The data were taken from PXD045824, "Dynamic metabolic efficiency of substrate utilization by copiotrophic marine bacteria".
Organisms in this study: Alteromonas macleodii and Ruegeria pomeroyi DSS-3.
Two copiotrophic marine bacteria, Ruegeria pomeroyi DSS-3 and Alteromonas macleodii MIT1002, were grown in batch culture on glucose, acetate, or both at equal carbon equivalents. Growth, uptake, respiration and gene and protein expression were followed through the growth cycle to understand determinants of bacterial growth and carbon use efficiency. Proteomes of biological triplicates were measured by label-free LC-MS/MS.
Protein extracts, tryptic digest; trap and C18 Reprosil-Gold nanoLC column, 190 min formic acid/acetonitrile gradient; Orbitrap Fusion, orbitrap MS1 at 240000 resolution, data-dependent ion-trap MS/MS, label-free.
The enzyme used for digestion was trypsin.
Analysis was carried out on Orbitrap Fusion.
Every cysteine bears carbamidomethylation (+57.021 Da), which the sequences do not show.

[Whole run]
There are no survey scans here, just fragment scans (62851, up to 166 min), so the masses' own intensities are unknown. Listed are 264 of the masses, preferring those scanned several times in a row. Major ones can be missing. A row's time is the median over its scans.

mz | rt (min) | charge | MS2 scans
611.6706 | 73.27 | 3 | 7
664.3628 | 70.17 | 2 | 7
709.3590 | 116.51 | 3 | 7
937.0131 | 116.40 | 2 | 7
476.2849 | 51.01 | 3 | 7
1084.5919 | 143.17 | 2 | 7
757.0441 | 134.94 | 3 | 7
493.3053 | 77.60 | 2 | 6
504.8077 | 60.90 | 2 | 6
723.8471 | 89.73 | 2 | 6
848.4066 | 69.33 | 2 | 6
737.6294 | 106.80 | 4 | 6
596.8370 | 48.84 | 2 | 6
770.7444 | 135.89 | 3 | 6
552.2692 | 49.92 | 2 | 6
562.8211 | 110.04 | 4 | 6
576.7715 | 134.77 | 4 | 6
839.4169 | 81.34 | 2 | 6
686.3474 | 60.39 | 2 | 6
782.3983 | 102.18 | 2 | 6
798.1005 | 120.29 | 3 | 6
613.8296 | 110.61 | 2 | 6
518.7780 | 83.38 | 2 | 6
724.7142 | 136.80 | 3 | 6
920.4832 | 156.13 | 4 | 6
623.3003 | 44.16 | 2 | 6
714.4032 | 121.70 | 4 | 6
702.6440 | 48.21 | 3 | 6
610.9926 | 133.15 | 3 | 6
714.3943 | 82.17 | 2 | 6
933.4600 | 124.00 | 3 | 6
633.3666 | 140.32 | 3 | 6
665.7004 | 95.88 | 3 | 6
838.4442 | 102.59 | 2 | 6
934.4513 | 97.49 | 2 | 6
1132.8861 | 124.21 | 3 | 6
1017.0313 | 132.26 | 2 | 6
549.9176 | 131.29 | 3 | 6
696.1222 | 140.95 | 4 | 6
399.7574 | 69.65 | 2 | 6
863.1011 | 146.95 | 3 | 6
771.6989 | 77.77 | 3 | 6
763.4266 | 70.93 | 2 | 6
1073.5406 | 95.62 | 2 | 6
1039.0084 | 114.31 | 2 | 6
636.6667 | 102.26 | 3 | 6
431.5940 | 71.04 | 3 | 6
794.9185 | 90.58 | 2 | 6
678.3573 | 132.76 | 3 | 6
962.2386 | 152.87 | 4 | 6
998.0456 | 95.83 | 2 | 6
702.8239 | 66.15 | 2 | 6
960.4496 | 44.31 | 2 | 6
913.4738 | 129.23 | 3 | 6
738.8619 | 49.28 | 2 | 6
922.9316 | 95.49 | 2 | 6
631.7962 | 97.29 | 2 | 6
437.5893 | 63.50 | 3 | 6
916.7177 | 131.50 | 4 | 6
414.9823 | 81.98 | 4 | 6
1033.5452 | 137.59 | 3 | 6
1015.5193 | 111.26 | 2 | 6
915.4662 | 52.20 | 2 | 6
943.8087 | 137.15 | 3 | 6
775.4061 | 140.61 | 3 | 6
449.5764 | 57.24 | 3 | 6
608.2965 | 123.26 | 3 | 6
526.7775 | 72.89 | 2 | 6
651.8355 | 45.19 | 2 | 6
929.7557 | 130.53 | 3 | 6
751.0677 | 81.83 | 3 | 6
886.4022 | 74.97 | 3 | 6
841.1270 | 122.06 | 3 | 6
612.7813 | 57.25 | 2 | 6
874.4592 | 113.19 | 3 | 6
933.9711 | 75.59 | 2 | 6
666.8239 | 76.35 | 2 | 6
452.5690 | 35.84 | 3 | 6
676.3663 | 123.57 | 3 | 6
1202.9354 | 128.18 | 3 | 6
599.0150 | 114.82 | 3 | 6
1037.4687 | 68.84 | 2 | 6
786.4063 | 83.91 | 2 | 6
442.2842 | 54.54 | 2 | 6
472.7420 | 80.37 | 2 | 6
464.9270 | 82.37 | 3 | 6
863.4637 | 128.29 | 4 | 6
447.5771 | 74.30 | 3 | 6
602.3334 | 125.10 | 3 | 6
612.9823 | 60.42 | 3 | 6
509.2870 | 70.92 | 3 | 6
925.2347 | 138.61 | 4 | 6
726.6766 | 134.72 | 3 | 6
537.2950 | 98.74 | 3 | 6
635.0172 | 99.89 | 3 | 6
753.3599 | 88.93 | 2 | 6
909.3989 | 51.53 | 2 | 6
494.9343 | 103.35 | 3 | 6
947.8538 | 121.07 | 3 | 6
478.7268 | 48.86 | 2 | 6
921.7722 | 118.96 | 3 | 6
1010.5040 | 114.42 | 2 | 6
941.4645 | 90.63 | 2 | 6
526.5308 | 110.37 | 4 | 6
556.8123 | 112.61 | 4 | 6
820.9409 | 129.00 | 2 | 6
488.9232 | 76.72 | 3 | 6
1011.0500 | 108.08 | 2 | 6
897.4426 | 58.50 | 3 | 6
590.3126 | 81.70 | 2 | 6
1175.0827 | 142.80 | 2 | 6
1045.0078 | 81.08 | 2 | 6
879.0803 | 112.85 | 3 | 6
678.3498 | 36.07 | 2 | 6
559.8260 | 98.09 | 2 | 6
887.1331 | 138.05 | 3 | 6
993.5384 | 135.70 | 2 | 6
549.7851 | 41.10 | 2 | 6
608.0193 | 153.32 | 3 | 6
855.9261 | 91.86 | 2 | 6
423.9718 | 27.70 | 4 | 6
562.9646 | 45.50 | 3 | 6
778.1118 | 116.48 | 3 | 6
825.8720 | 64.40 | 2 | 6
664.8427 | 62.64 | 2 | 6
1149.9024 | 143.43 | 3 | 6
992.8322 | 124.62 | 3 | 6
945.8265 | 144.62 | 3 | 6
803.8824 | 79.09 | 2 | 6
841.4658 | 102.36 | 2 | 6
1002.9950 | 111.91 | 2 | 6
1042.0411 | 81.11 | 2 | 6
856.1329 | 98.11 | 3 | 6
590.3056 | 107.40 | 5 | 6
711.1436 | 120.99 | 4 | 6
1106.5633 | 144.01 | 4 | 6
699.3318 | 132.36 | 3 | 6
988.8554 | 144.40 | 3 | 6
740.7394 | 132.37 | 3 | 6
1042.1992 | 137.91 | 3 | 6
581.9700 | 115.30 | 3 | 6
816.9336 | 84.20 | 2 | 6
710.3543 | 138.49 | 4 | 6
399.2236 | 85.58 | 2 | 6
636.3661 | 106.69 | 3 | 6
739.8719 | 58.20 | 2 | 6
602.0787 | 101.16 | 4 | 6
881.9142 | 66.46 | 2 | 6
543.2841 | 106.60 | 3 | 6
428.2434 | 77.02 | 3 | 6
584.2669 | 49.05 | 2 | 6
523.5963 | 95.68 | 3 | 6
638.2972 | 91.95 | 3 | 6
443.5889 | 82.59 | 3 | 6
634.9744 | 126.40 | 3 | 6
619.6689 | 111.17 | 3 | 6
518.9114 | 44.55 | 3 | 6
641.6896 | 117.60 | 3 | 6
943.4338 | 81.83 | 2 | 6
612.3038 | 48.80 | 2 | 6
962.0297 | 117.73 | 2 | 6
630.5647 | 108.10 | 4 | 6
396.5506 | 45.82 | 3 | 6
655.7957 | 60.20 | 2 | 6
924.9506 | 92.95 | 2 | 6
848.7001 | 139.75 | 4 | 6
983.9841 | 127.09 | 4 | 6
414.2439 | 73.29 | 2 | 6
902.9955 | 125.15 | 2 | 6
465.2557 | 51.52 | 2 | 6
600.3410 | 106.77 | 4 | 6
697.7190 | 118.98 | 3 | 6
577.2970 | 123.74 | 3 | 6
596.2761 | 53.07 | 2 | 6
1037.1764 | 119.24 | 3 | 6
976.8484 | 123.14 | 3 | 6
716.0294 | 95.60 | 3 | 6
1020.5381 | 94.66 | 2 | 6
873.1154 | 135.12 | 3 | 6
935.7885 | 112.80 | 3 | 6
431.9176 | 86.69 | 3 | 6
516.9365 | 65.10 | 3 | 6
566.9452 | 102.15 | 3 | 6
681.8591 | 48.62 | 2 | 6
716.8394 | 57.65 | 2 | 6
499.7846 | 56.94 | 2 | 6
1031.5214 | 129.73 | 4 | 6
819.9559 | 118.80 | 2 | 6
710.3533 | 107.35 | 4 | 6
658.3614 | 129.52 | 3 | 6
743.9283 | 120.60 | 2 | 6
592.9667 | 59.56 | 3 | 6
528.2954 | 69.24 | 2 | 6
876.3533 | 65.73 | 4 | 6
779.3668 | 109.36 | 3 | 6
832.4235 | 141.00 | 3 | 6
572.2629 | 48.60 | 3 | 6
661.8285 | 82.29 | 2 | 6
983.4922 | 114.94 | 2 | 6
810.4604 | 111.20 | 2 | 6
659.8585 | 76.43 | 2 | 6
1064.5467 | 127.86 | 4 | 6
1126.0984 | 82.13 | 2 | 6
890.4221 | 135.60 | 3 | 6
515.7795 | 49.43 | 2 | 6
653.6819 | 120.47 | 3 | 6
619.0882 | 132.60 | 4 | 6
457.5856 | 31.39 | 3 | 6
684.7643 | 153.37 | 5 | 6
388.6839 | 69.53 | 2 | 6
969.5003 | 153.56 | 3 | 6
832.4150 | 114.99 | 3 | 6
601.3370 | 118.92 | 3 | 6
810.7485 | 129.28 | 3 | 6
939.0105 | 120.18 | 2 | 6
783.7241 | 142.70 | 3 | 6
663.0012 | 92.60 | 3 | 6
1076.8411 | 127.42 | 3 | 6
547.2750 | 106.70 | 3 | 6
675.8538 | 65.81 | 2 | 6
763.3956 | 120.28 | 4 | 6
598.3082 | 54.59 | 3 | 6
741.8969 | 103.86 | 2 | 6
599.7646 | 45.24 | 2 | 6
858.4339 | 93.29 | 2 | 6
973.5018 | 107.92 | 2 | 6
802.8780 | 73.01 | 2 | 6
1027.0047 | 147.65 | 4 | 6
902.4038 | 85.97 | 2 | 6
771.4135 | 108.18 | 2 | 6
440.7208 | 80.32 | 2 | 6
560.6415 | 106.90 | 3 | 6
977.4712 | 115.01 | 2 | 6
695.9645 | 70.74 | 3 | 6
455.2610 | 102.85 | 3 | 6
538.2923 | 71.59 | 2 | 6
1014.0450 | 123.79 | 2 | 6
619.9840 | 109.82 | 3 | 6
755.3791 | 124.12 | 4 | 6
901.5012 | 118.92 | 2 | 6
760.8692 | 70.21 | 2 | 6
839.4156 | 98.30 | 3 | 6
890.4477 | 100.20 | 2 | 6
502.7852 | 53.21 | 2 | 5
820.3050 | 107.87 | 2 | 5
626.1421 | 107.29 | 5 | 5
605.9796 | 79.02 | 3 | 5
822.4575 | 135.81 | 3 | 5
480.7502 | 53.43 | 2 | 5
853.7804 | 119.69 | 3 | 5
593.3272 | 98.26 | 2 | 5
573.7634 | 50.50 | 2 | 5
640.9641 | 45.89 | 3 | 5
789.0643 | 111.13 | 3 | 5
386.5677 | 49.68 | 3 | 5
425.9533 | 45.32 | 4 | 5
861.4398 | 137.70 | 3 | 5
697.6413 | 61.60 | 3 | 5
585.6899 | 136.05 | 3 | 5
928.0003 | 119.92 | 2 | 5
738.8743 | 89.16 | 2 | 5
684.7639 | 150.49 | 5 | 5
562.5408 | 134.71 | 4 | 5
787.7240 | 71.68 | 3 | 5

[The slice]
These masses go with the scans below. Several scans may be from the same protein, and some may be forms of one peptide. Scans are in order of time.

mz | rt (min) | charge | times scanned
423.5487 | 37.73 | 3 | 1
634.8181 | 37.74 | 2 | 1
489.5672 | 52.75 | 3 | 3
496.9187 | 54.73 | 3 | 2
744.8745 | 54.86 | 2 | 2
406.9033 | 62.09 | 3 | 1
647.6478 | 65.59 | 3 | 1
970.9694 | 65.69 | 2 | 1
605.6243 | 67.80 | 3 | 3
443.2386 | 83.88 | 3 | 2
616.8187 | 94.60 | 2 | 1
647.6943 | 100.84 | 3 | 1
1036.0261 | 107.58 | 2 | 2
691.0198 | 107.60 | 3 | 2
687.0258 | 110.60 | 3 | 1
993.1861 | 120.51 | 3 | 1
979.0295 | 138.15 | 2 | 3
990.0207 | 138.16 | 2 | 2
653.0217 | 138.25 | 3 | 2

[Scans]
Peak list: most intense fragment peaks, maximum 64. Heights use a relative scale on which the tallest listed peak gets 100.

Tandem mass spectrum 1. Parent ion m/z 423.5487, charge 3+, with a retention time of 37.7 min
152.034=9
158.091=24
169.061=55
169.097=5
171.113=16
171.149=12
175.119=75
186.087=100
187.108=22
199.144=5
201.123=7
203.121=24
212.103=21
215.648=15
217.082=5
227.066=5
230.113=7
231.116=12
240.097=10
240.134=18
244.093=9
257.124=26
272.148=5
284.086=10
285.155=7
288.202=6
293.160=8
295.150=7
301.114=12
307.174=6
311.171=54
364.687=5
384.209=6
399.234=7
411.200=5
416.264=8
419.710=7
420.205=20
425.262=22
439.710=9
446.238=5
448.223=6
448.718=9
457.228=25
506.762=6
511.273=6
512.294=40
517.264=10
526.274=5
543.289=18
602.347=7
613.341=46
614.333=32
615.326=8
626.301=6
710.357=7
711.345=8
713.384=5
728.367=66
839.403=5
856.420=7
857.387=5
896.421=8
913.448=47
Peptide call: ANAVGQDTSLHR - very strong
From: Copper-translocating P-type ATPase (SPO3520, Q5LMP3)
Matched peaks: 158.091 = a_2; 169.061 = b_2-NH3; 171.113 = internal AV; 175.119 = y_1; 186.087 = b_2; 201.123 = internal SL; 217.082 = internal DT; 240.097 = b_3-NH3; 244.093 = internal QD; 257.124 = b_3; 285.155 = internal NAV; 295.150 = y_2-NH3; 301.114 = internal GQD; 307.174 = y_5^2; 364.687 = y_6^2; 419.710 = y_7-H2O^2; 420.205 = y_7-NH3^2; 425.262 = y_3; 448.223 = y_8-H2O^2; 448.718 = y_8-NH3^2; 457.228 = y_8^2; 506.762 = y_9^2; 512.294 = y_4; 613.341 = y_5; 710.357 = y_6-H2O; 711.345 = y_6-NH3; 728.367 = y_6; 839.403 = y_7-NH3; 856.420 = y_7; 896.421 = y_8-NH3; 913.448 = y_8

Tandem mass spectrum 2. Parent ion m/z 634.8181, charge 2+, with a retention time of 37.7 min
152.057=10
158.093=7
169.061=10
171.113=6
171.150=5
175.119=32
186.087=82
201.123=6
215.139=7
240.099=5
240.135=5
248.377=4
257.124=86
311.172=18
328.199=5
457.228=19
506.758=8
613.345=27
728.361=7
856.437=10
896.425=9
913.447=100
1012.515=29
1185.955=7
The same neutral mass as scan 1, in a different charge state and at about the same time. Recurring here: that scan's b_2, b_3, y_1, y_5, y_6, y_8, y_8^2 and y_9^2.
Peptide call: ANAVGQDTSLHR - very strong
From: Copper-translocating P-type ATPase (SPO3520, Q5LMP3)
Matched peaks: 158.093 = a_2; 169.061 = b_2-NH3; 171.113 = internal AV; 175.119 = y_1; 186.087 = b_2; 201.123 = internal SL; 240.099 = b_3-NH3; 257.124 = b_3; 457.228 = y_8^2; 506.758 = y_9^2; 613.345 = y_5; 728.361 = y_6; 896.425 = y_8-NH3; 913.447 = y_8; 1012.515 = y_9

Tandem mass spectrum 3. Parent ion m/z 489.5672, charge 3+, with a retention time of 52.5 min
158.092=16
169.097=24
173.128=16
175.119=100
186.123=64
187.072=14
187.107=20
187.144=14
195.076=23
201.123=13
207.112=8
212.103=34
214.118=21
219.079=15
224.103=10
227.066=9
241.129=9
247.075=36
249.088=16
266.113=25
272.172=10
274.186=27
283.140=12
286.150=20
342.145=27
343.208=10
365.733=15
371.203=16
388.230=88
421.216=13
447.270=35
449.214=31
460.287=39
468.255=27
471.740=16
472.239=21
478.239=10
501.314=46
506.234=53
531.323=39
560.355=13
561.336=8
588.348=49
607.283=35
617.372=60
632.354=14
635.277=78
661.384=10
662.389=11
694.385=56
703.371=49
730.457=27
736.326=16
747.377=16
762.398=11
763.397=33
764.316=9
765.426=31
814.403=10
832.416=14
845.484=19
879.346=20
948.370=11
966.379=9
Peptide call: REYGEEDSLNVR - very strong
From: Biotin carboxyl carrier protein of acetyl-CoA carboxylase (accB, Q5LUP2)
Matched peaks: 158.092 = y_1-NH3; 175.119 = y_1; 274.186 = y_2; 286.150 = b_2; 371.203 = y_3-NH3; 388.230 = y_3; 421.216 = a_3; 449.214 = b_3; 478.239 = a_4; 501.314 = y_4; 506.234 = b_4; 588.348 = y_5; 607.283 = a_5; 635.277 = b_5; 703.371 = y_6; 736.326 = a_6; 764.316 = b_6; 814.403 = y_7-H2O; 832.416 = y_7; 879.346 = b_7; 948.370 = b_8-H2O; 966.379 = b_8
Probable second peptide in the scan: MDLGISGKR (2+), giving 247.075 = b_2; 447.270 = y_4; 560.355 = y_5; 617.372 = y_6; 730.457 = y_7; 845.484 = y_8

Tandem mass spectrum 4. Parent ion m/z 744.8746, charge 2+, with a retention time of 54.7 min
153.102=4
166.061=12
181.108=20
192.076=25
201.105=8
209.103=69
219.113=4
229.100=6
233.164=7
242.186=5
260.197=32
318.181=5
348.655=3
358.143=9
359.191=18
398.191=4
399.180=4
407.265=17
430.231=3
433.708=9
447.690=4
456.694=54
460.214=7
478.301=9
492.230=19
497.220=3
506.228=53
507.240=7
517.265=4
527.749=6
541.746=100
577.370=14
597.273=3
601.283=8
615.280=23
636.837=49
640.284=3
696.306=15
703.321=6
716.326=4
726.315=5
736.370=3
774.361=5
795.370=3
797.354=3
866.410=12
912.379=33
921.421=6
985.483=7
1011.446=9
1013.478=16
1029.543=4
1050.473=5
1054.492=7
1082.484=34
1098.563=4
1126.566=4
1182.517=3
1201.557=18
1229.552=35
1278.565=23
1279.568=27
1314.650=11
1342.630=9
Peptide call: TDSRHEADVAFIK - very strong
From: Biotin carboxyl carrier protein of acetyl-CoA carboxylase (accB, Q5LUP2)
Matched peaks: 219.113 = internal AF; 242.186 = y_2-H2O; 260.197 = y_2; 318.181 = internal VAF; 399.180 = b_7^2; 407.265 = y_3; 447.690 = b_8-H2O^2; 456.694 = b_8^2; 460.214 = b_4; 478.301 = y_4; 497.220 = b_9-H2O^2; 506.228 = b_9^2; 541.746 = b_10^2; 577.370 = y_5; 597.273 = b_5; 615.280 = b_11^2; 636.837 = y_11^2; 726.315 = b_6; 797.354 = b_7; 912.379 = b_8; 1011.446 = b_9; 1029.543 = y_9; 1054.492 = a_10; 1082.484 = b_10; 1201.557 = a_11; 1229.552 = b_11; 1314.650 = a_12; 1342.630 = b_12
Probable second peptide in the scan: AHPMEFAGESAPDK (2+), giving 209.103 = b_2; 359.191 = y_3; 430.231 = y_4; 517.265 = y_5; 703.321 = y_7; 774.361 = y_8; 1050.473 = y_10; 1278.565 = y_12

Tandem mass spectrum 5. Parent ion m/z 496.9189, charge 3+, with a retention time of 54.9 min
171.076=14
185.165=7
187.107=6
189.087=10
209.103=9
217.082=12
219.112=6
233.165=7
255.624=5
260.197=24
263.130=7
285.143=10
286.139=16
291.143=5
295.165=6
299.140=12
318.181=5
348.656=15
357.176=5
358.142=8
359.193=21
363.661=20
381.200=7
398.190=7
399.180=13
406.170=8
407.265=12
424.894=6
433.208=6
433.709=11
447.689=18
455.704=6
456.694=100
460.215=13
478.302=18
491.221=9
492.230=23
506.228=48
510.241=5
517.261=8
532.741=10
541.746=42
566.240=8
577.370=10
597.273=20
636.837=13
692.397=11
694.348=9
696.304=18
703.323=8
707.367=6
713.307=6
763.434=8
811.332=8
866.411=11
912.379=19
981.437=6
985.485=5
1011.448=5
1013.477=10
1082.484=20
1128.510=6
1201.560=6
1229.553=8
Same neutral mass as scan 4, at another charge and at about the same time. Shared peaks include scan 4's b_10, b_10^2, b_11, y_2, y_3, y_4, y_5 and y_11^2.
Peptide call: TDSRHEADVAFIK - very strong
From: Biotin carboxyl carrier protein of acetyl-CoA carboxylase (accB, Q5LUP2)
Matched peaks: 189.087 = a_2; 217.082 = b_2; 219.112 = internal AF; 260.197 = y_2; 286.139 = internal ADV; 299.140 = b_5^2; 318.181 = internal VAF; 357.176 = internal ADVA; 363.661 = b_6^2; 381.200 = internal SRH; 399.180 = b_7^2; 407.265 = y_3; 424.894 = y_11^3; 433.208 = internal DVAF; 447.689 = b_8-H2O^2; 456.694 = b_8^2; 460.215 = b_4; 478.302 = y_4; 506.228 = b_9^2; 510.241 = internal SRHE; 532.741 = b_10-H2O^2; 541.746 = b_10^2; 577.370 = y_5; 597.273 = b_5; 636.837 = y_11^2; 692.397 = y_6; 694.348 = y_12^2; 763.434 = y_7; 912.379 = b_8; 1011.448 = b_9; 1082.484 = b_10; 1201.560 = a_11; 1229.553 = b_11
Probable second peptide in the scan: AHPMEFAGESAPDK (3+), giving 209.103 = b_2; 359.193 = y_3; 517.261 = y_5; 566.240 = b_5; 703.323 = y_7; 713.307 = b_6

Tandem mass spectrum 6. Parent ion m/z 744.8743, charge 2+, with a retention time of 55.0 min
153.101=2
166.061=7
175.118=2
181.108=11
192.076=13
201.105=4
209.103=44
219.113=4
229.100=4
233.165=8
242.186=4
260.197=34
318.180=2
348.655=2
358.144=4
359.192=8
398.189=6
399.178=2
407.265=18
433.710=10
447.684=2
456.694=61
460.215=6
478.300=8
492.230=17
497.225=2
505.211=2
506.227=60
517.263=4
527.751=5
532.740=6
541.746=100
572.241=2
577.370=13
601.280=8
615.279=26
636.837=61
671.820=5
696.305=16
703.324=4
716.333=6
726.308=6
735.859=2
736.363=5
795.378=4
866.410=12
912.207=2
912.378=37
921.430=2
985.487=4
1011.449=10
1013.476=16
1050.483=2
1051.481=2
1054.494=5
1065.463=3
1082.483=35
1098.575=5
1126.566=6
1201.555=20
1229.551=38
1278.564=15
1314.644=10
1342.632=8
Same precursor as scan 4 and at about the same time. The peaks in common include that scan's b_11, b_11^2, b_12, y_2, y_3, y_4, y_5 and y_11^2.
Peptide call: TDSRHEADVAFIK - very strong
From: Biotin carboxyl carrier protein of acetyl-CoA carboxylase (accB, Q5LUP2)
Matched peaks: 219.113 = internal AF; 242.186 = y_2-H2O; 260.197 = y_2; 318.180 = internal VAF; 399.178 = b_7^2; 407.265 = y_3; 447.684 = b_8-H2O^2; 456.694 = b_8^2; 460.215 = b_4; 478.300 = y_4; 497.225 = b_9-H2O^2; 506.227 = b_9^2; 532.740 = b_10-H2O^2; 541.746 = b_10^2; 577.370 = y_5; 615.279 = b_11^2; 636.837 = y_11^2; 671.820 = b_12^2; 726.308 = b_6; 736.363 = precursor-NH3^2; 912.378 = b_8; 1011.449 = b_9; 1054.494 = a_10; 1065.463 = b_10-NH3; 1082.483 = b_10; 1201.555 = a_11; 1229.551 = b_11; 1314.644 = a_12; 1342.632 = b_12
Probable second peptide in the scan: AHPMEFAGESAPDK (2+), giving 209.103 = b_2; 359.192 = y_3; 517.263 = y_5; 703.324 = y_7; 921.430 = y_9; 1278.564 = y_12

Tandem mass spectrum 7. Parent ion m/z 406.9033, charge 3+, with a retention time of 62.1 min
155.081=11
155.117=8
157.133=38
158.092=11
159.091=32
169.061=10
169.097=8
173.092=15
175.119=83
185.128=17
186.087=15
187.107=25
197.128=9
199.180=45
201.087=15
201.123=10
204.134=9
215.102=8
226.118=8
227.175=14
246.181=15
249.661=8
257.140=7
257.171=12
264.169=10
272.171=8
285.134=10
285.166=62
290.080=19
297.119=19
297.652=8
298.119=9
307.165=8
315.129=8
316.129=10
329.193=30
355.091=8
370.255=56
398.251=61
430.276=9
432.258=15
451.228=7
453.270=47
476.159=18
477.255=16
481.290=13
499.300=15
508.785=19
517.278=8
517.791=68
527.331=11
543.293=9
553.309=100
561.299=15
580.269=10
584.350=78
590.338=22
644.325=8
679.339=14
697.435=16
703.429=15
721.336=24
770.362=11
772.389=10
Peptide call: LARAYAVDLAR - strong
From: Carbonic anhydrase (KBY27_03825, A0A9Q3WIJ8)
Matched peaks: 157.133 = a_2; 158.092 = y_1-NH3; 175.119 = y_1; 185.128 = b_2; 508.785 = y_9-H2O^2; 517.791 = y_9^2; 553.309 = y_10^2
Probable second peptide in the scan: RAGLTCEWVK (3+), giving 246.181 = y_2; 285.166 = b_3; 398.251 = b_4; 432.258 = y_3; 499.300 = b_5; 561.299 = y_4; 721.336 = y_5

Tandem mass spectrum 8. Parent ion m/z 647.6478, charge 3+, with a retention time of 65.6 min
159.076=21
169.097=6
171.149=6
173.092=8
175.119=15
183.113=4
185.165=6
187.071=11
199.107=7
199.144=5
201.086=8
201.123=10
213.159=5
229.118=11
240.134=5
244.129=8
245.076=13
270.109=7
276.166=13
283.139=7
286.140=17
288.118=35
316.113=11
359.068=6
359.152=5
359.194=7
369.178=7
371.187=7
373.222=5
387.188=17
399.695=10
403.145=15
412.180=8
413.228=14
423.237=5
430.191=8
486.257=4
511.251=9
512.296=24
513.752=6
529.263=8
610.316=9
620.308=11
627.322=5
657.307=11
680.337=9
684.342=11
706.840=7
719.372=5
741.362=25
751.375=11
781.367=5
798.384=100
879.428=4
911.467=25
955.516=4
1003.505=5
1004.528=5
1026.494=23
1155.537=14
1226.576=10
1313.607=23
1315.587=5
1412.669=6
Peptide call: AATGEVVSAEDLGGGDVHTR - very strong
From: Methylcrotonyl-CoA carboxylase, beta subunit (mccB, Q5LPQ8)
Matched peaks: 159.076 = internal TG; 171.149 = internal VV-CO; 173.092 = internal AT; 175.119 = y_1; 187.071 = internal GE; 199.144 = internal VV; 201.086 = internal AE; 201.123 = internal EV-CO; 229.118 = internal EV; 244.129 = b_3; 245.076 = internal ED; 270.109 = internal TGE-H2O; 276.166 = y_2; 283.139 = b_4-H2O; 286.140 = internal GEV; 288.118 = internal TGE; 316.113 = internal AED; 371.187 = y_7^2; 387.188 = internal TGEV; 399.695 = y_8^2; 403.145 = internal SAED; 412.180 = b_5-H2O; 413.228 = y_3; 430.191 = b_5; 511.251 = b_6-H2O; 512.296 = y_4; 513.752 = y_10^2; 529.263 = b_6; 610.316 = b_7-H2O; 627.322 = y_5; 657.307 = y_13^2; 684.342 = y_6; 706.840 = y_14^2; 741.362 = y_7; 798.384 = y_8; 911.467 = y_9; 1026.494 = y_10; 1155.537 = y_11; 1226.576 = y_12; 1313.607 = y_13; 1412.669 = y_14

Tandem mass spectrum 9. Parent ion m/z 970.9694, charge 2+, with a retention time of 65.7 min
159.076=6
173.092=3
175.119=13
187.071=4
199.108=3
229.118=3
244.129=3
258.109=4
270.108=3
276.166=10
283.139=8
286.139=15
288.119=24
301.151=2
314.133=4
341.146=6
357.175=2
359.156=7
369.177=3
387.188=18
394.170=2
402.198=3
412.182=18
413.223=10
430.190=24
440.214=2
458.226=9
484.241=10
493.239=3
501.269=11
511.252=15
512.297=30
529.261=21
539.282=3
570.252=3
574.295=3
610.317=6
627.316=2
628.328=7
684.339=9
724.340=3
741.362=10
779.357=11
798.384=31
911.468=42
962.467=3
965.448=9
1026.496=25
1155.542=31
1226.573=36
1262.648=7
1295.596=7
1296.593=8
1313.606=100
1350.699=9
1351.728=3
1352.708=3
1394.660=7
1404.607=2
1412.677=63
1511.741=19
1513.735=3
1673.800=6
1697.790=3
Same neutral mass as scan 8, at another charge and at about the same time. The peaks in common include that scan's y_7, y_8, y_9, y_10, y_11, y_12, y_13 and y_14.
Peptide call: AATGEVVSAEDLGGGDVHTR - very strong
From: Methylcrotonyl-CoA carboxylase, beta subunit (mccB, Q5LPQ8)
Matched peaks: 159.076 = internal TG; 173.092 = internal AT; 175.119 = y_1; 187.071 = internal GE; 229.118 = internal EV; 244.129 = b_3; 270.108 = internal TGE-H2O; 276.166 = y_2; 283.139 = b_4-H2O; 286.139 = internal GEV; 288.119 = internal TGE; 301.151 = b_4; 359.156 = internal ATGE; 387.188 = internal TGEV; 402.198 = a_5; 412.182 = b_5-H2O; 413.223 = y_3; 430.190 = b_5; 501.269 = a_6; 511.252 = b_6-H2O; 512.297 = y_4; 529.261 = b_6; 610.317 = b_7-H2O; 627.316 = y_5; 628.328 = b_7; 684.339 = y_6; 724.340 = y_7-NH3; 741.362 = y_7; 798.384 = y_8; 911.468 = y_9; 1026.496 = y_10; 1155.542 = y_11; 1226.573 = y_12; 1295.596 = y_13-H2O; 1296.593 = b_15-H2O; 1313.606 = y_13; 1394.660 = y_14-H2O; 1412.677 = y_14; 1511.741 = y_15; 1697.790 = y_17

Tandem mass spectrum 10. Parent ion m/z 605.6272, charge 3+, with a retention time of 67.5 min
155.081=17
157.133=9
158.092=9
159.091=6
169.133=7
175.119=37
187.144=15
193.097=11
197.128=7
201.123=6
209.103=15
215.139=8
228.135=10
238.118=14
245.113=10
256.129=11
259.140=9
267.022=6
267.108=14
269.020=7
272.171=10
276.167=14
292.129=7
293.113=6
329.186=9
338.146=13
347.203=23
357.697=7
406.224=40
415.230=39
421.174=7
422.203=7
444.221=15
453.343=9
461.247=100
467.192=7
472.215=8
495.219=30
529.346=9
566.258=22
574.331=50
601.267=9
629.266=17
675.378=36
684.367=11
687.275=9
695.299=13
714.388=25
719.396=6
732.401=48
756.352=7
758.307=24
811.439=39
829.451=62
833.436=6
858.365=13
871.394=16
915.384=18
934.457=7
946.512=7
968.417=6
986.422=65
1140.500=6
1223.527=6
Peptide call: AGYEAHELDPGTLNATR - very strong
From: Copper-translocating P-type ATPase (SPO3520, Q5LMP3)
Matched peaks: 155.081 = internal PG; 158.092 = y_1-NH3; 175.119 = y_1; 187.144 = internal TL-CO; 197.128 = internal TL-H2O; 209.103 = internal AH; 215.139 = internal TL; 228.135 = internal LN; 238.118 = internal PGT-H2O; 256.129 = internal PGT; 259.140 = y_2-NH3; 267.108 = internal HE; 276.167 = y_2; 292.129 = b_3; 293.113 = internal YE; 329.186 = y_6-H2O^2; 338.146 = internal EAH; 347.203 = y_3; 357.697 = y_7-H2O^2; 406.224 = y_8-H2O^2; 415.230 = y_8^2; 421.174 = b_4; 444.221 = y_4-NH3; 461.247 = y_4; 467.192 = internal EAHE; 495.219 = internal HELD; 574.331 = y_5; 629.266 = b_6; 675.378 = y_6; 714.388 = y_7-H2O; 732.401 = y_7; 758.307 = b_7; 811.439 = y_8-H2O; 829.451 = y_8; 871.394 = b_8; 968.417 = b_9-H2O; 986.422 = b_9; 1140.500 = b_11; 1223.527 = b_12-H2O

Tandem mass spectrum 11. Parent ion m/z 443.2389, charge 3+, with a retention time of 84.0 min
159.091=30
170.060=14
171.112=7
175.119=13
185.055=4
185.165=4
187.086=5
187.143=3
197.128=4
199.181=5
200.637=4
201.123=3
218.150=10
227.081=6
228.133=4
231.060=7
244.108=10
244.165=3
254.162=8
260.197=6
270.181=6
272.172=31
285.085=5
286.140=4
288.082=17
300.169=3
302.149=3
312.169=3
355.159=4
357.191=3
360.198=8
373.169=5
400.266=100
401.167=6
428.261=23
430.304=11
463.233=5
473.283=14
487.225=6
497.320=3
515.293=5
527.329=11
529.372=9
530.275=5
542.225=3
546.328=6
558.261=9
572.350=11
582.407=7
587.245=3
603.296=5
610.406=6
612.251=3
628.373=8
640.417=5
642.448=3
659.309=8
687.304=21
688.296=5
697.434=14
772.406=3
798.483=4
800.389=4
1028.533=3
Peptide call: LWDDGIIDPRK - very strong
From: Methylcrotonyl-CoA carboxylase, beta subunit (mccB, Q5LPQ8)
Matched peaks: 159.091 = immonium W; 200.637 = y_3^2; 272.172 = a_2; 286.140 = internal DGI; 288.082 = internal DDG; 300.169 = b_2; 400.266 = y_3; 401.167 = internal DDGI; 515.293 = y_4; 587.245 = b_5; 628.373 = y_5; 798.483 = y_7; 1028.533 = y_9
Probable second peptide in the scan: TRDGGAEIVGLLK (3+), giving 260.197 = y_2; 430.304 = y_4; 487.225 = b_5; 529.372 = y_5; 558.261 = b_6; 687.304 = b_7; 800.389 = b_8

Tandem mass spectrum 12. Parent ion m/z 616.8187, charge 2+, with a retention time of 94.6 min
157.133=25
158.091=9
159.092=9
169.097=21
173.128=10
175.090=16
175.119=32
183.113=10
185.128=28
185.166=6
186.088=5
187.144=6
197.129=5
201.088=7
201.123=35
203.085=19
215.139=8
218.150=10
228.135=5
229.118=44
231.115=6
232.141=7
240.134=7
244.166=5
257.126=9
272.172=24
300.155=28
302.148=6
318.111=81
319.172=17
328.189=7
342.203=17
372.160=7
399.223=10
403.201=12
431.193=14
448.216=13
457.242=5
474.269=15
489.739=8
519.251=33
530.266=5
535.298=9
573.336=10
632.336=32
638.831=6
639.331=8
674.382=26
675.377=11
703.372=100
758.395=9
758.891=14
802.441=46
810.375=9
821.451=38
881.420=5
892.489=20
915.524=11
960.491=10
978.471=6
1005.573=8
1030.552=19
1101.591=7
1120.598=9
Peptide call: MADLVAIAESGR - very strong
From: Copper-translocating P-type ATPase (SPO3520, Q5LMP3)
Matched peaks: 157.133 = internal AI-CO; 158.091 = y_1-NH3; 175.090 = a_2; 175.119 = y_1; 185.128 = internal AI; 201.088 = internal AE; 203.085 = b_2; 232.141 = y_2; 300.155 = internal ADL; 302.148 = y_3-NH3; 318.111 = b_3; 319.172 = y_3; 328.189 = internal DLV; 399.223 = internal ADLV; 403.201 = a_4; 431.193 = b_4; 448.216 = y_4; 519.251 = y_5; 530.266 = b_5; 632.336 = y_6; 703.372 = y_7; 802.441 = y_8; 915.524 = y_9; 1030.552 = y_10; 1101.591 = y_11
Probable second peptide in the scan: IDLAFTVANAAK (2+), giving 218.150 = y_2; 229.118 = b_2; 342.203 = b_3; 474.269 = y_5; 573.336 = y_6; 674.382 = y_7; 821.451 = y_8; 892.489 = y_9; 1005.573 = y_10; 1120.598 = y_11

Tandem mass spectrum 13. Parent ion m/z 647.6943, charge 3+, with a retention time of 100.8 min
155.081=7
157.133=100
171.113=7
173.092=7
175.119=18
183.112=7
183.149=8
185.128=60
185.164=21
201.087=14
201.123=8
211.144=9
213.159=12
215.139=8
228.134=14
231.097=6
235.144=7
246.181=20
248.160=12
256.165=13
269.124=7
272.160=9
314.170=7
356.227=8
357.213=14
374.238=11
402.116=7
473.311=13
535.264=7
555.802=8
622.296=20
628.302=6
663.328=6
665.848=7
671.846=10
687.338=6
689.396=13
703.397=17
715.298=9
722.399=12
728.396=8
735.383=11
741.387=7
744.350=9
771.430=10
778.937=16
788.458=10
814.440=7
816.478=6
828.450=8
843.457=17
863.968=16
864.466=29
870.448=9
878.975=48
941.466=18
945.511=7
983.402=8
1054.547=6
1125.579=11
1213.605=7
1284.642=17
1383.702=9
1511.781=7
Peptide call: ALAELLRENDLTEVQVK - very strong
From: Biotin carboxyl carrier protein of acetyl-CoA carboxylase (accB, Q5LUP2)
Matched peaks: 157.133 = a_2; 173.092 = internal AE-CO; 185.128 = b_2; 201.087 = internal AE; 215.139 = internal LT; 228.134 = internal VQ; 231.097 = internal TE; 246.181 = y_2; 256.165 = b_3; 314.170 = internal LAE; 356.227 = y_3-H2O; 357.213 = y_3-NH3; 374.238 = y_3; 473.311 = y_4; 665.848 = y_11^2; 703.397 = y_6; 722.399 = y_12^2; 778.937 = y_13^2; 816.478 = y_7; 843.457 = y_14^2; 870.448 = y_15-NH3^2; 878.975 = y_15^2; 1125.579 = b_10

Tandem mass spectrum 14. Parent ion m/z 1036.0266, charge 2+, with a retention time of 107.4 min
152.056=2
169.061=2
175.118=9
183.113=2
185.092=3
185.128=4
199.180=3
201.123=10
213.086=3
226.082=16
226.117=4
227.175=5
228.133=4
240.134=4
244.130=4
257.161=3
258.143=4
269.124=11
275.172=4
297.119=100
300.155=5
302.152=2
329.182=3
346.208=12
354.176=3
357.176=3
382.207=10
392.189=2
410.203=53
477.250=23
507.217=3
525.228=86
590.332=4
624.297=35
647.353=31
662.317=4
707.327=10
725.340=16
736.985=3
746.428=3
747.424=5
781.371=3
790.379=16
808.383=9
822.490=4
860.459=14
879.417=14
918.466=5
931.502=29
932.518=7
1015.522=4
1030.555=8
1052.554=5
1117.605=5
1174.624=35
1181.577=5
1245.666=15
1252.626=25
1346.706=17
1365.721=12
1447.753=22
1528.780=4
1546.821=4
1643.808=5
Peptide call: LSGVADYLAEDDAHALALAR - strong
From: Methylcrotonyl-CoA carboxylase, beta subunit (mccB, Q5LPQ8)
Matched peaks: 175.118 = y_1; 183.113 = b_2-H2O; 201.123 = b_2; 240.134 = b_3-H2O; 258.143 = b_3; 822.490 = y_8; 1052.554 = y_10; 1181.577 = y_11; 1252.626 = y_12; 1365.721 = y_13; 1528.780 = y_14; 1643.808 = y_15

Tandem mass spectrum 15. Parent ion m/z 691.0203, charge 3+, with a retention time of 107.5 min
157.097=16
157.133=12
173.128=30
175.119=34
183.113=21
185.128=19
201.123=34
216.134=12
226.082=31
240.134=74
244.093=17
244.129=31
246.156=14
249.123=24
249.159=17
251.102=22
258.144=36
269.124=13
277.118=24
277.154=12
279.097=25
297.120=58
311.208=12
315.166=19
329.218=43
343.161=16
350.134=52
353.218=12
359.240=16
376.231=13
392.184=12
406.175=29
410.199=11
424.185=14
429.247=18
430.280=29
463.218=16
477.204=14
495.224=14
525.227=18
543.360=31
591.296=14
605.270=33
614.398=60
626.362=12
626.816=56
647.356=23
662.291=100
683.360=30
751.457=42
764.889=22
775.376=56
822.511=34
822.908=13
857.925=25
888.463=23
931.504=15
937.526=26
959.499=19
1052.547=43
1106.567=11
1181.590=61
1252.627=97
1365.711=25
Same neutral mass as scan 14, in a different charge state and at about the same time. Shared peaks include that scan's b_2, b_3, y_1, y_10, y_11, y_12 and y_13.
Peptide call: LSGVADYLAEDDAHALALAR - very strong
From: Methylcrotonyl-CoA carboxylase, beta subunit (mccB, Q5LPQ8)
Matched peaks: 157.097 = internal GV; 157.133 = internal LA-CO; 173.128 = a_2; 175.119 = y_1; 183.113 = b_2-H2O; 185.128 = internal LA; 201.123 = b_2; 240.134 = b_3-H2O; 244.129 = internal SGV; 246.156 = y_2; 249.159 = internal YL-CO; 251.102 = internal DY-CO; 258.144 = b_3; 277.154 = internal YL; 279.097 = internal DY; 315.166 = internal SGVA; 343.161 = internal GVAD; 350.134 = internal ADY; 359.240 = y_3; 376.231 = y_7^2; 392.184 = internal DYL; 430.280 = y_4; 463.218 = internal ADYL; 543.360 = y_5; 591.296 = y_11^2; 614.398 = y_6; 626.816 = y_12^2; 683.360 = y_13^2; 751.457 = y_7; 764.889 = y_14^2; 857.925 = y_16^2; 937.526 = y_9; 1052.547 = y_10; 1181.590 = y_11; 1252.627 = y_12; 1365.711 = y_13

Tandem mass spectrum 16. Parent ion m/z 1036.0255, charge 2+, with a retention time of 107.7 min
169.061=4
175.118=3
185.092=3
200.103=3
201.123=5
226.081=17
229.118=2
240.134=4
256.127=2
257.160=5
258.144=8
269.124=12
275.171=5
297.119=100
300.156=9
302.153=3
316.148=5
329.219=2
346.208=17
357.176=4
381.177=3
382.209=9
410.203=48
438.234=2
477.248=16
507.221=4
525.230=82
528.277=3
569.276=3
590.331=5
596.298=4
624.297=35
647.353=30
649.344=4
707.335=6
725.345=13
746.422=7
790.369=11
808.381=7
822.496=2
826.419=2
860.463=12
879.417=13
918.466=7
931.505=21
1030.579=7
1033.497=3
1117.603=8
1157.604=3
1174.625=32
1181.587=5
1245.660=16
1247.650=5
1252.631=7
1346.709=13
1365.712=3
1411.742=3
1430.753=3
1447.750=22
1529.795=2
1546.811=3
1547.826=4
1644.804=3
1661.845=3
Same precursor as scan 14 and at about the same time. Shared peaks include that scan's b_2, b_3, y_1, y_8, y_11, y_12 and y_13.
Peptide call: LSGVADYLAEDDAHALALAR - strong
From: Methylcrotonyl-CoA carboxylase, beta subunit (mccB, Q5LPQ8)
Matched peaks: 175.118 = y_1; 201.123 = b_2; 240.134 = b_3-H2O; 258.144 = b_3; 822.496 = y_8; 1181.587 = y_11; 1252.631 = y_12; 1365.712 = y_13

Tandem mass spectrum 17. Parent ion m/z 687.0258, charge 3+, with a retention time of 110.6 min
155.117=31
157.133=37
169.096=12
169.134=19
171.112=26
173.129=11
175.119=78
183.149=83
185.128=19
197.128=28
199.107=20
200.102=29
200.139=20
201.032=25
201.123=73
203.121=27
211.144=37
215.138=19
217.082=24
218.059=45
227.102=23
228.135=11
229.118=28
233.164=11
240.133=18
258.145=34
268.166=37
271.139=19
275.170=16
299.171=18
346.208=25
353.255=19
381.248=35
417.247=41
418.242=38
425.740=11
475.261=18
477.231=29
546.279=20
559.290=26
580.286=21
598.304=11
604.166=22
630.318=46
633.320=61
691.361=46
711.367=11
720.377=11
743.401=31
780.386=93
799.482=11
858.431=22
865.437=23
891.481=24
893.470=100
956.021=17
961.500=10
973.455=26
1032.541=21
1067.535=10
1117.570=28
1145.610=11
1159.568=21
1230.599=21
Peptide call: GCPIGIIANNGVIFSEAAQK - very strong
From: Methylcrotonyl-CoA carboxylase, beta subunit (mccB, Q5LPQ8)
Matched peaks: 218.059 = b_2; 258.145 = y_2-NH3; 268.166 = internal PIG; 271.139 = internal NGV; 275.170 = y_2; 299.171 = internal IAN; 346.208 = y_3; 381.248 = internal PIGI; 417.247 = y_4; 546.279 = y_5; 580.286 = b_6-H2O; 598.304 = b_6; 630.318 = y_12-H2O^2; 633.320 = y_6; 780.386 = y_7; 893.470 = y_8; 1032.541 = y_10-NH3; 1067.535 = b_11; 1145.610 = y_11-H2O
Probable second peptide in the scan: GGVTLSEMVAPESLTLSGEGK (3+), giving 477.231 = y_5; 691.361 = y_7; 891.481 = y_9; 1117.570 = y_11

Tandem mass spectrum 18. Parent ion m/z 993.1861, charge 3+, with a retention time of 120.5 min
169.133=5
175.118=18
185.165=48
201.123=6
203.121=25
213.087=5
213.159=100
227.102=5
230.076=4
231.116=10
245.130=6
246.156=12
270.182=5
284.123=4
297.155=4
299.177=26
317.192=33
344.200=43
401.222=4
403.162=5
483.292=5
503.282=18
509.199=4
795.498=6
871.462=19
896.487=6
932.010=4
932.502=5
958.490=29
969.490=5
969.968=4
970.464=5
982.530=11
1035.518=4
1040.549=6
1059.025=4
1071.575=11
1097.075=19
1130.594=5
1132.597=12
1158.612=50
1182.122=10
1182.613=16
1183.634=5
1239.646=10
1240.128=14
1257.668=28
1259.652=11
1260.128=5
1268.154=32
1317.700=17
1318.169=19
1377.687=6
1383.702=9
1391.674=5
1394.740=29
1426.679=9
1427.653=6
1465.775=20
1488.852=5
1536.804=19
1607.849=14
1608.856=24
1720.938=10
Peptide call: VLMVGDGLNDTAALAAAHVSISPASALDAAR - very strong
From: Copper-translocating P-type ATPase (SPO3520, Q5LMP3)
Matched peaks: 175.118 = y_1; 185.165 = a_2; 201.123 = internal SI; 203.121 = internal MV-CO; 213.159 = b_2; 230.076 = internal ND; 231.116 = internal MV; 245.130 = internal LM; 246.156 = y_2; 317.192 = y_3; 344.200 = b_3; 401.222 = internal LMVG; 403.162 = internal MVGD; 871.462 = y_9; 896.487 = y_19^2; 932.010 = y_20^2; 958.490 = y_10; 982.530 = y_21^2; 1071.575 = y_11; 1097.075 = y_23^2; 1158.612 = y_12; 1182.122 = y_25^2; 1182.613 = y_25^2 iso1; 1239.646 = y_26^2; 1257.668 = y_13; 1268.154 = y_27^2; 1394.740 = y_14; 1465.775 = y_15; 1536.804 = y_16; 1607.849 = y_17; 1608.856 = y_17 iso1; 1720.938 = y_18

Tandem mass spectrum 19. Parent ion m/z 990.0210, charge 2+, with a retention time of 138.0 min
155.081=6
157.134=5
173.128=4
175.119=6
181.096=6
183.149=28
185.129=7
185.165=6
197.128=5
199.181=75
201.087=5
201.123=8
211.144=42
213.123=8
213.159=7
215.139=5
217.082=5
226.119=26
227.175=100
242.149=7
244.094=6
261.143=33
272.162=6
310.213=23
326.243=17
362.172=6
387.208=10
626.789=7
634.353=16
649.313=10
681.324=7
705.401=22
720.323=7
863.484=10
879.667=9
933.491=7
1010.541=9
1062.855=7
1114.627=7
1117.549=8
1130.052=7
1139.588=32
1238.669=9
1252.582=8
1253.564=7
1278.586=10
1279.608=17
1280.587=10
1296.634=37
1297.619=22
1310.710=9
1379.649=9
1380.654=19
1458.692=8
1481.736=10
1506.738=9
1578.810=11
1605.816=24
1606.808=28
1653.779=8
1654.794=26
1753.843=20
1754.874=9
Peptide call: unidentified

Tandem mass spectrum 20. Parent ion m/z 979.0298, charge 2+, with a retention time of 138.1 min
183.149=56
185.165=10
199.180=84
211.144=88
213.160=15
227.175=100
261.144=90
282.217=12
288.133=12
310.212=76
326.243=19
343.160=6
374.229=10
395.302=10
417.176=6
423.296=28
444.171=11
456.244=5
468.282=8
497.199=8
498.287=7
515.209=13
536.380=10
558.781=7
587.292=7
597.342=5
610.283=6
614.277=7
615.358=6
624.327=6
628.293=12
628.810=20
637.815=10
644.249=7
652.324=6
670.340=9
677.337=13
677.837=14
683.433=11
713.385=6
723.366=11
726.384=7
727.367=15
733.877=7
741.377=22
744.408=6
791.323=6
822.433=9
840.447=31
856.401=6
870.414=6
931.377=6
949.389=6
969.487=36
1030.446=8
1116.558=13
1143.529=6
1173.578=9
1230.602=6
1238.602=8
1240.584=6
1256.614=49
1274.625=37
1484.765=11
Peptide call: ILVGDGDAVEFGTPLVIIE - very strong
From: Biotin carboxyl carrier protein of acetyl-CoA carboxylase (accB, Q5LUP2)
Matched peaks: 183.149 = internal PL-CO; 185.165 = internal LV-CO; 199.180 = a_2; 211.144 = internal PL; 213.160 = internal LV; 227.175 = b_2; 261.144 = y_2; 310.212 = internal PLV; 326.243 = b_3; 343.160 = internal GDAV; 374.229 = y_3; 423.296 = internal PLVI; 498.287 = b_5; 536.380 = internal PLVII; 652.324 = b_7-H2O; 670.340 = b_7; 683.433 = y_6; 713.385 = a_8; 723.366 = b_8-H2O; 741.377 = b_8; 822.433 = b_9-H2O; 840.447 = b_9; 969.487 = b_10; 1116.558 = b_11; 1173.578 = b_12; 1256.614 = b_13-H2O; 1274.625 = b_13; 1484.765 = b_15

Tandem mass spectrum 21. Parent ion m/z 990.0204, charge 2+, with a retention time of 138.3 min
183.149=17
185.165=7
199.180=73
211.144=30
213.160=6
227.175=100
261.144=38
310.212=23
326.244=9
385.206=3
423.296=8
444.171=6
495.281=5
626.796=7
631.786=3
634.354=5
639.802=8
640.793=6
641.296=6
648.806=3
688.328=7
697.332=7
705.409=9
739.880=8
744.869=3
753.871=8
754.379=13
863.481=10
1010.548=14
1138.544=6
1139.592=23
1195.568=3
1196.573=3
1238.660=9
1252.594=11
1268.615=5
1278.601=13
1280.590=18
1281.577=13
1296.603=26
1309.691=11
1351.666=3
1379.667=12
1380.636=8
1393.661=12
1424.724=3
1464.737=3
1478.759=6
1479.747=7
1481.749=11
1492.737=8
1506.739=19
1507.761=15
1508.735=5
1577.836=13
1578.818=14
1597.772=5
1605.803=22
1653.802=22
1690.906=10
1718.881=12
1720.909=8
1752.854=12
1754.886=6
Against scan 20, this peptide measures about 21.98 Da heavier. Shared peaks include that scan's b_2, b_3 and y_2. Shifted by that mass: that scan's b_11 to 1138.544, b_12 to 1195.568, b_13 to 1296.603, b_15 to 1506.739.
Peptide call: ILVGDGDAVEFGTPLVIIE, carrying a sodium ion in place of a proton (+21.982 Da) at an undetermined site - strong
From: Biotin carboxyl carrier protein of acetyl-CoA carboxylase (accB, Q5LUP2)
Matched peaks: 183.149 = internal PL-CO; 185.165 = internal LV-CO; 199.180 = a_2; 211.144 = internal PL; 213.160 = internal LV; 227.175 = b_2; 261.144 = y_2; 310.212 = internal PLV; 326.244 = b_3; 385.206 = internal LVGD; 423.296 = internal PLVI; 1138.544 = b_11; 1139.592 = y_10; 1195.568 = b_12; 1196.573 = b_12 iso1; 1238.660 = y_11; 1268.615 = a_13; 1278.601 = b_13-H2O; 1296.603 = b_13; 1309.691 = y_12; 1393.661 = b_14; 1424.724 = y_13; 1481.749 = y_14; 1506.739 = b_15; 1605.803 = b_16; 1653.802 = y_16; 1690.906 = a_17; 1718.881 = b_17; 1752.854 = y_17

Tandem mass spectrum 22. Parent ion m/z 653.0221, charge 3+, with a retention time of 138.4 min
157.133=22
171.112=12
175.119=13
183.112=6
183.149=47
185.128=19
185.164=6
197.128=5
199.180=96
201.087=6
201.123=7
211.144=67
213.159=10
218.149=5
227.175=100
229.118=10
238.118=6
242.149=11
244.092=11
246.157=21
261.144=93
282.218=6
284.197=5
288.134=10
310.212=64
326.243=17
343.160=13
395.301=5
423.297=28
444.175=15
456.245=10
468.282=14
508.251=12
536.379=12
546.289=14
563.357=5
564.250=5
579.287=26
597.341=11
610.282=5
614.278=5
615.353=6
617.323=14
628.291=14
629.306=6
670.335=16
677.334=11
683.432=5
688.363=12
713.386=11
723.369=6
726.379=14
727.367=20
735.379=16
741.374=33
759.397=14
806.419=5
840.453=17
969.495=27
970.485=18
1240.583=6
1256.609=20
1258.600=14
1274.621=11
The same neutral mass as scan 20, in a different charge state and at about the same time. The peaks in common include that scan's b_3, b_7, b_8, b_9, b_10, b_13, y_2 and y_6.
Peptide call: ILVGDGDAVEFGTPLVIIE - strong
From: Biotin carboxyl carrier protein of acetyl-CoA carboxylase (accB, Q5LUP2)
Matched peaks: 199.180 = a_2; 227.175 = b_2; 244.092 = internal GDA; 261.144 = y_2; 310.212 = internal PLV; 326.243 = b_3; 343.160 = internal GDAV; 423.297 = internal PLVI; 536.379 = internal PLVII; 670.335 = b_7; 683.432 = y_6; 713.386 = a_8; 723.369 = b_8-H2O; 741.374 = b_8; 840.453 = b_9; 969.495 = b_10; 1256.609 = b_13-H2O; 1274.621 = b_13

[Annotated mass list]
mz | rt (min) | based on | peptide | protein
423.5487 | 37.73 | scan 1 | ANAVGQDTSLHR | Copper-translocating P-type ATPase (Q5LMP3)
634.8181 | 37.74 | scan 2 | ANAVGQDTSLHR | Copper-translocating P-type ATPase (Q5LMP3)
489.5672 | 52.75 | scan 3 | REYGEEDSLNVR | accB
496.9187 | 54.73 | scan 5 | TDSRHEADVAFIK | accB
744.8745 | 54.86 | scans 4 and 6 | TDSRHEADVAFIK | accB
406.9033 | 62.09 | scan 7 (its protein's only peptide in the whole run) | LARAYAVDLAR | Carbonic anhydrase (A0A9Q3WIJ8) (rests on one peptide)
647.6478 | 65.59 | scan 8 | AATGEVVSAEDLGGGDVHTR | mccB
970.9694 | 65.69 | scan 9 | AATGEVVSAEDLGGGDVHTR | mccB
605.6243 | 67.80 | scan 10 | AGYEAHELDPGTLNATR | Copper-translocating P-type ATPase (Q5LMP3)
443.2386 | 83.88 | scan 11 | LWDDGIIDPRK | mccB
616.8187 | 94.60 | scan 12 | MADLVAIAESGR | Copper-translocating P-type ATPase (Q5LMP3)
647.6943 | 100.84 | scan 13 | ALAELLRENDLTEVQVK | accB
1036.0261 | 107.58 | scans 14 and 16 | LSGVADYLAEDDAHALALAR | mccB
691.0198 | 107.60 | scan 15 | LSGVADYLAEDDAHALALAR | mccB
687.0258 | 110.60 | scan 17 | GCPIGIIANNGVIFSEAAQK | mccB
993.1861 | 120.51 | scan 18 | VLMVGDGLNDTAALAAAHVSISPASALDAAR | Copper-translocating P-type ATPase (Q5LMP3)
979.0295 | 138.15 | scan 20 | ILVGDGDAVEFGTPLVIIE | accB
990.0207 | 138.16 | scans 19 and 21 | ILVGDGDAVEFGTPLVIIE plus a sodium ion in place of a proton (+21.982 Da), site not determined | accB
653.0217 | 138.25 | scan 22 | ILVGDGDAVEFGTPLVIIE | accB

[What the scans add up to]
- Scans 1, 2, 10, 12 and 18: 4 peptides of Copper-translocating P-type ATPase (SPO3520, Q5LMP3). These scans cover residues 90-106, 326-349 and 619-649 of its 725 residues.
- Scans 3, 4, 5, 6, 13, 20, 21 and 22: 4 peptides of Biotin carboxyl carrier protein of acetyl-CoA carboxylase (accB, Q5LUP2). These scans cover residues 2-43 and 146-164 of its 164 residues.
- Scans 8, 9, 11, 14, 15, 16 and 17: 4 peptides of Methylcrotonyl-CoA carboxylase, beta subunit (mccB, Q5LPQ8). These scans cover residues 220-259, 335-354 and 497-507 of its 534 residues.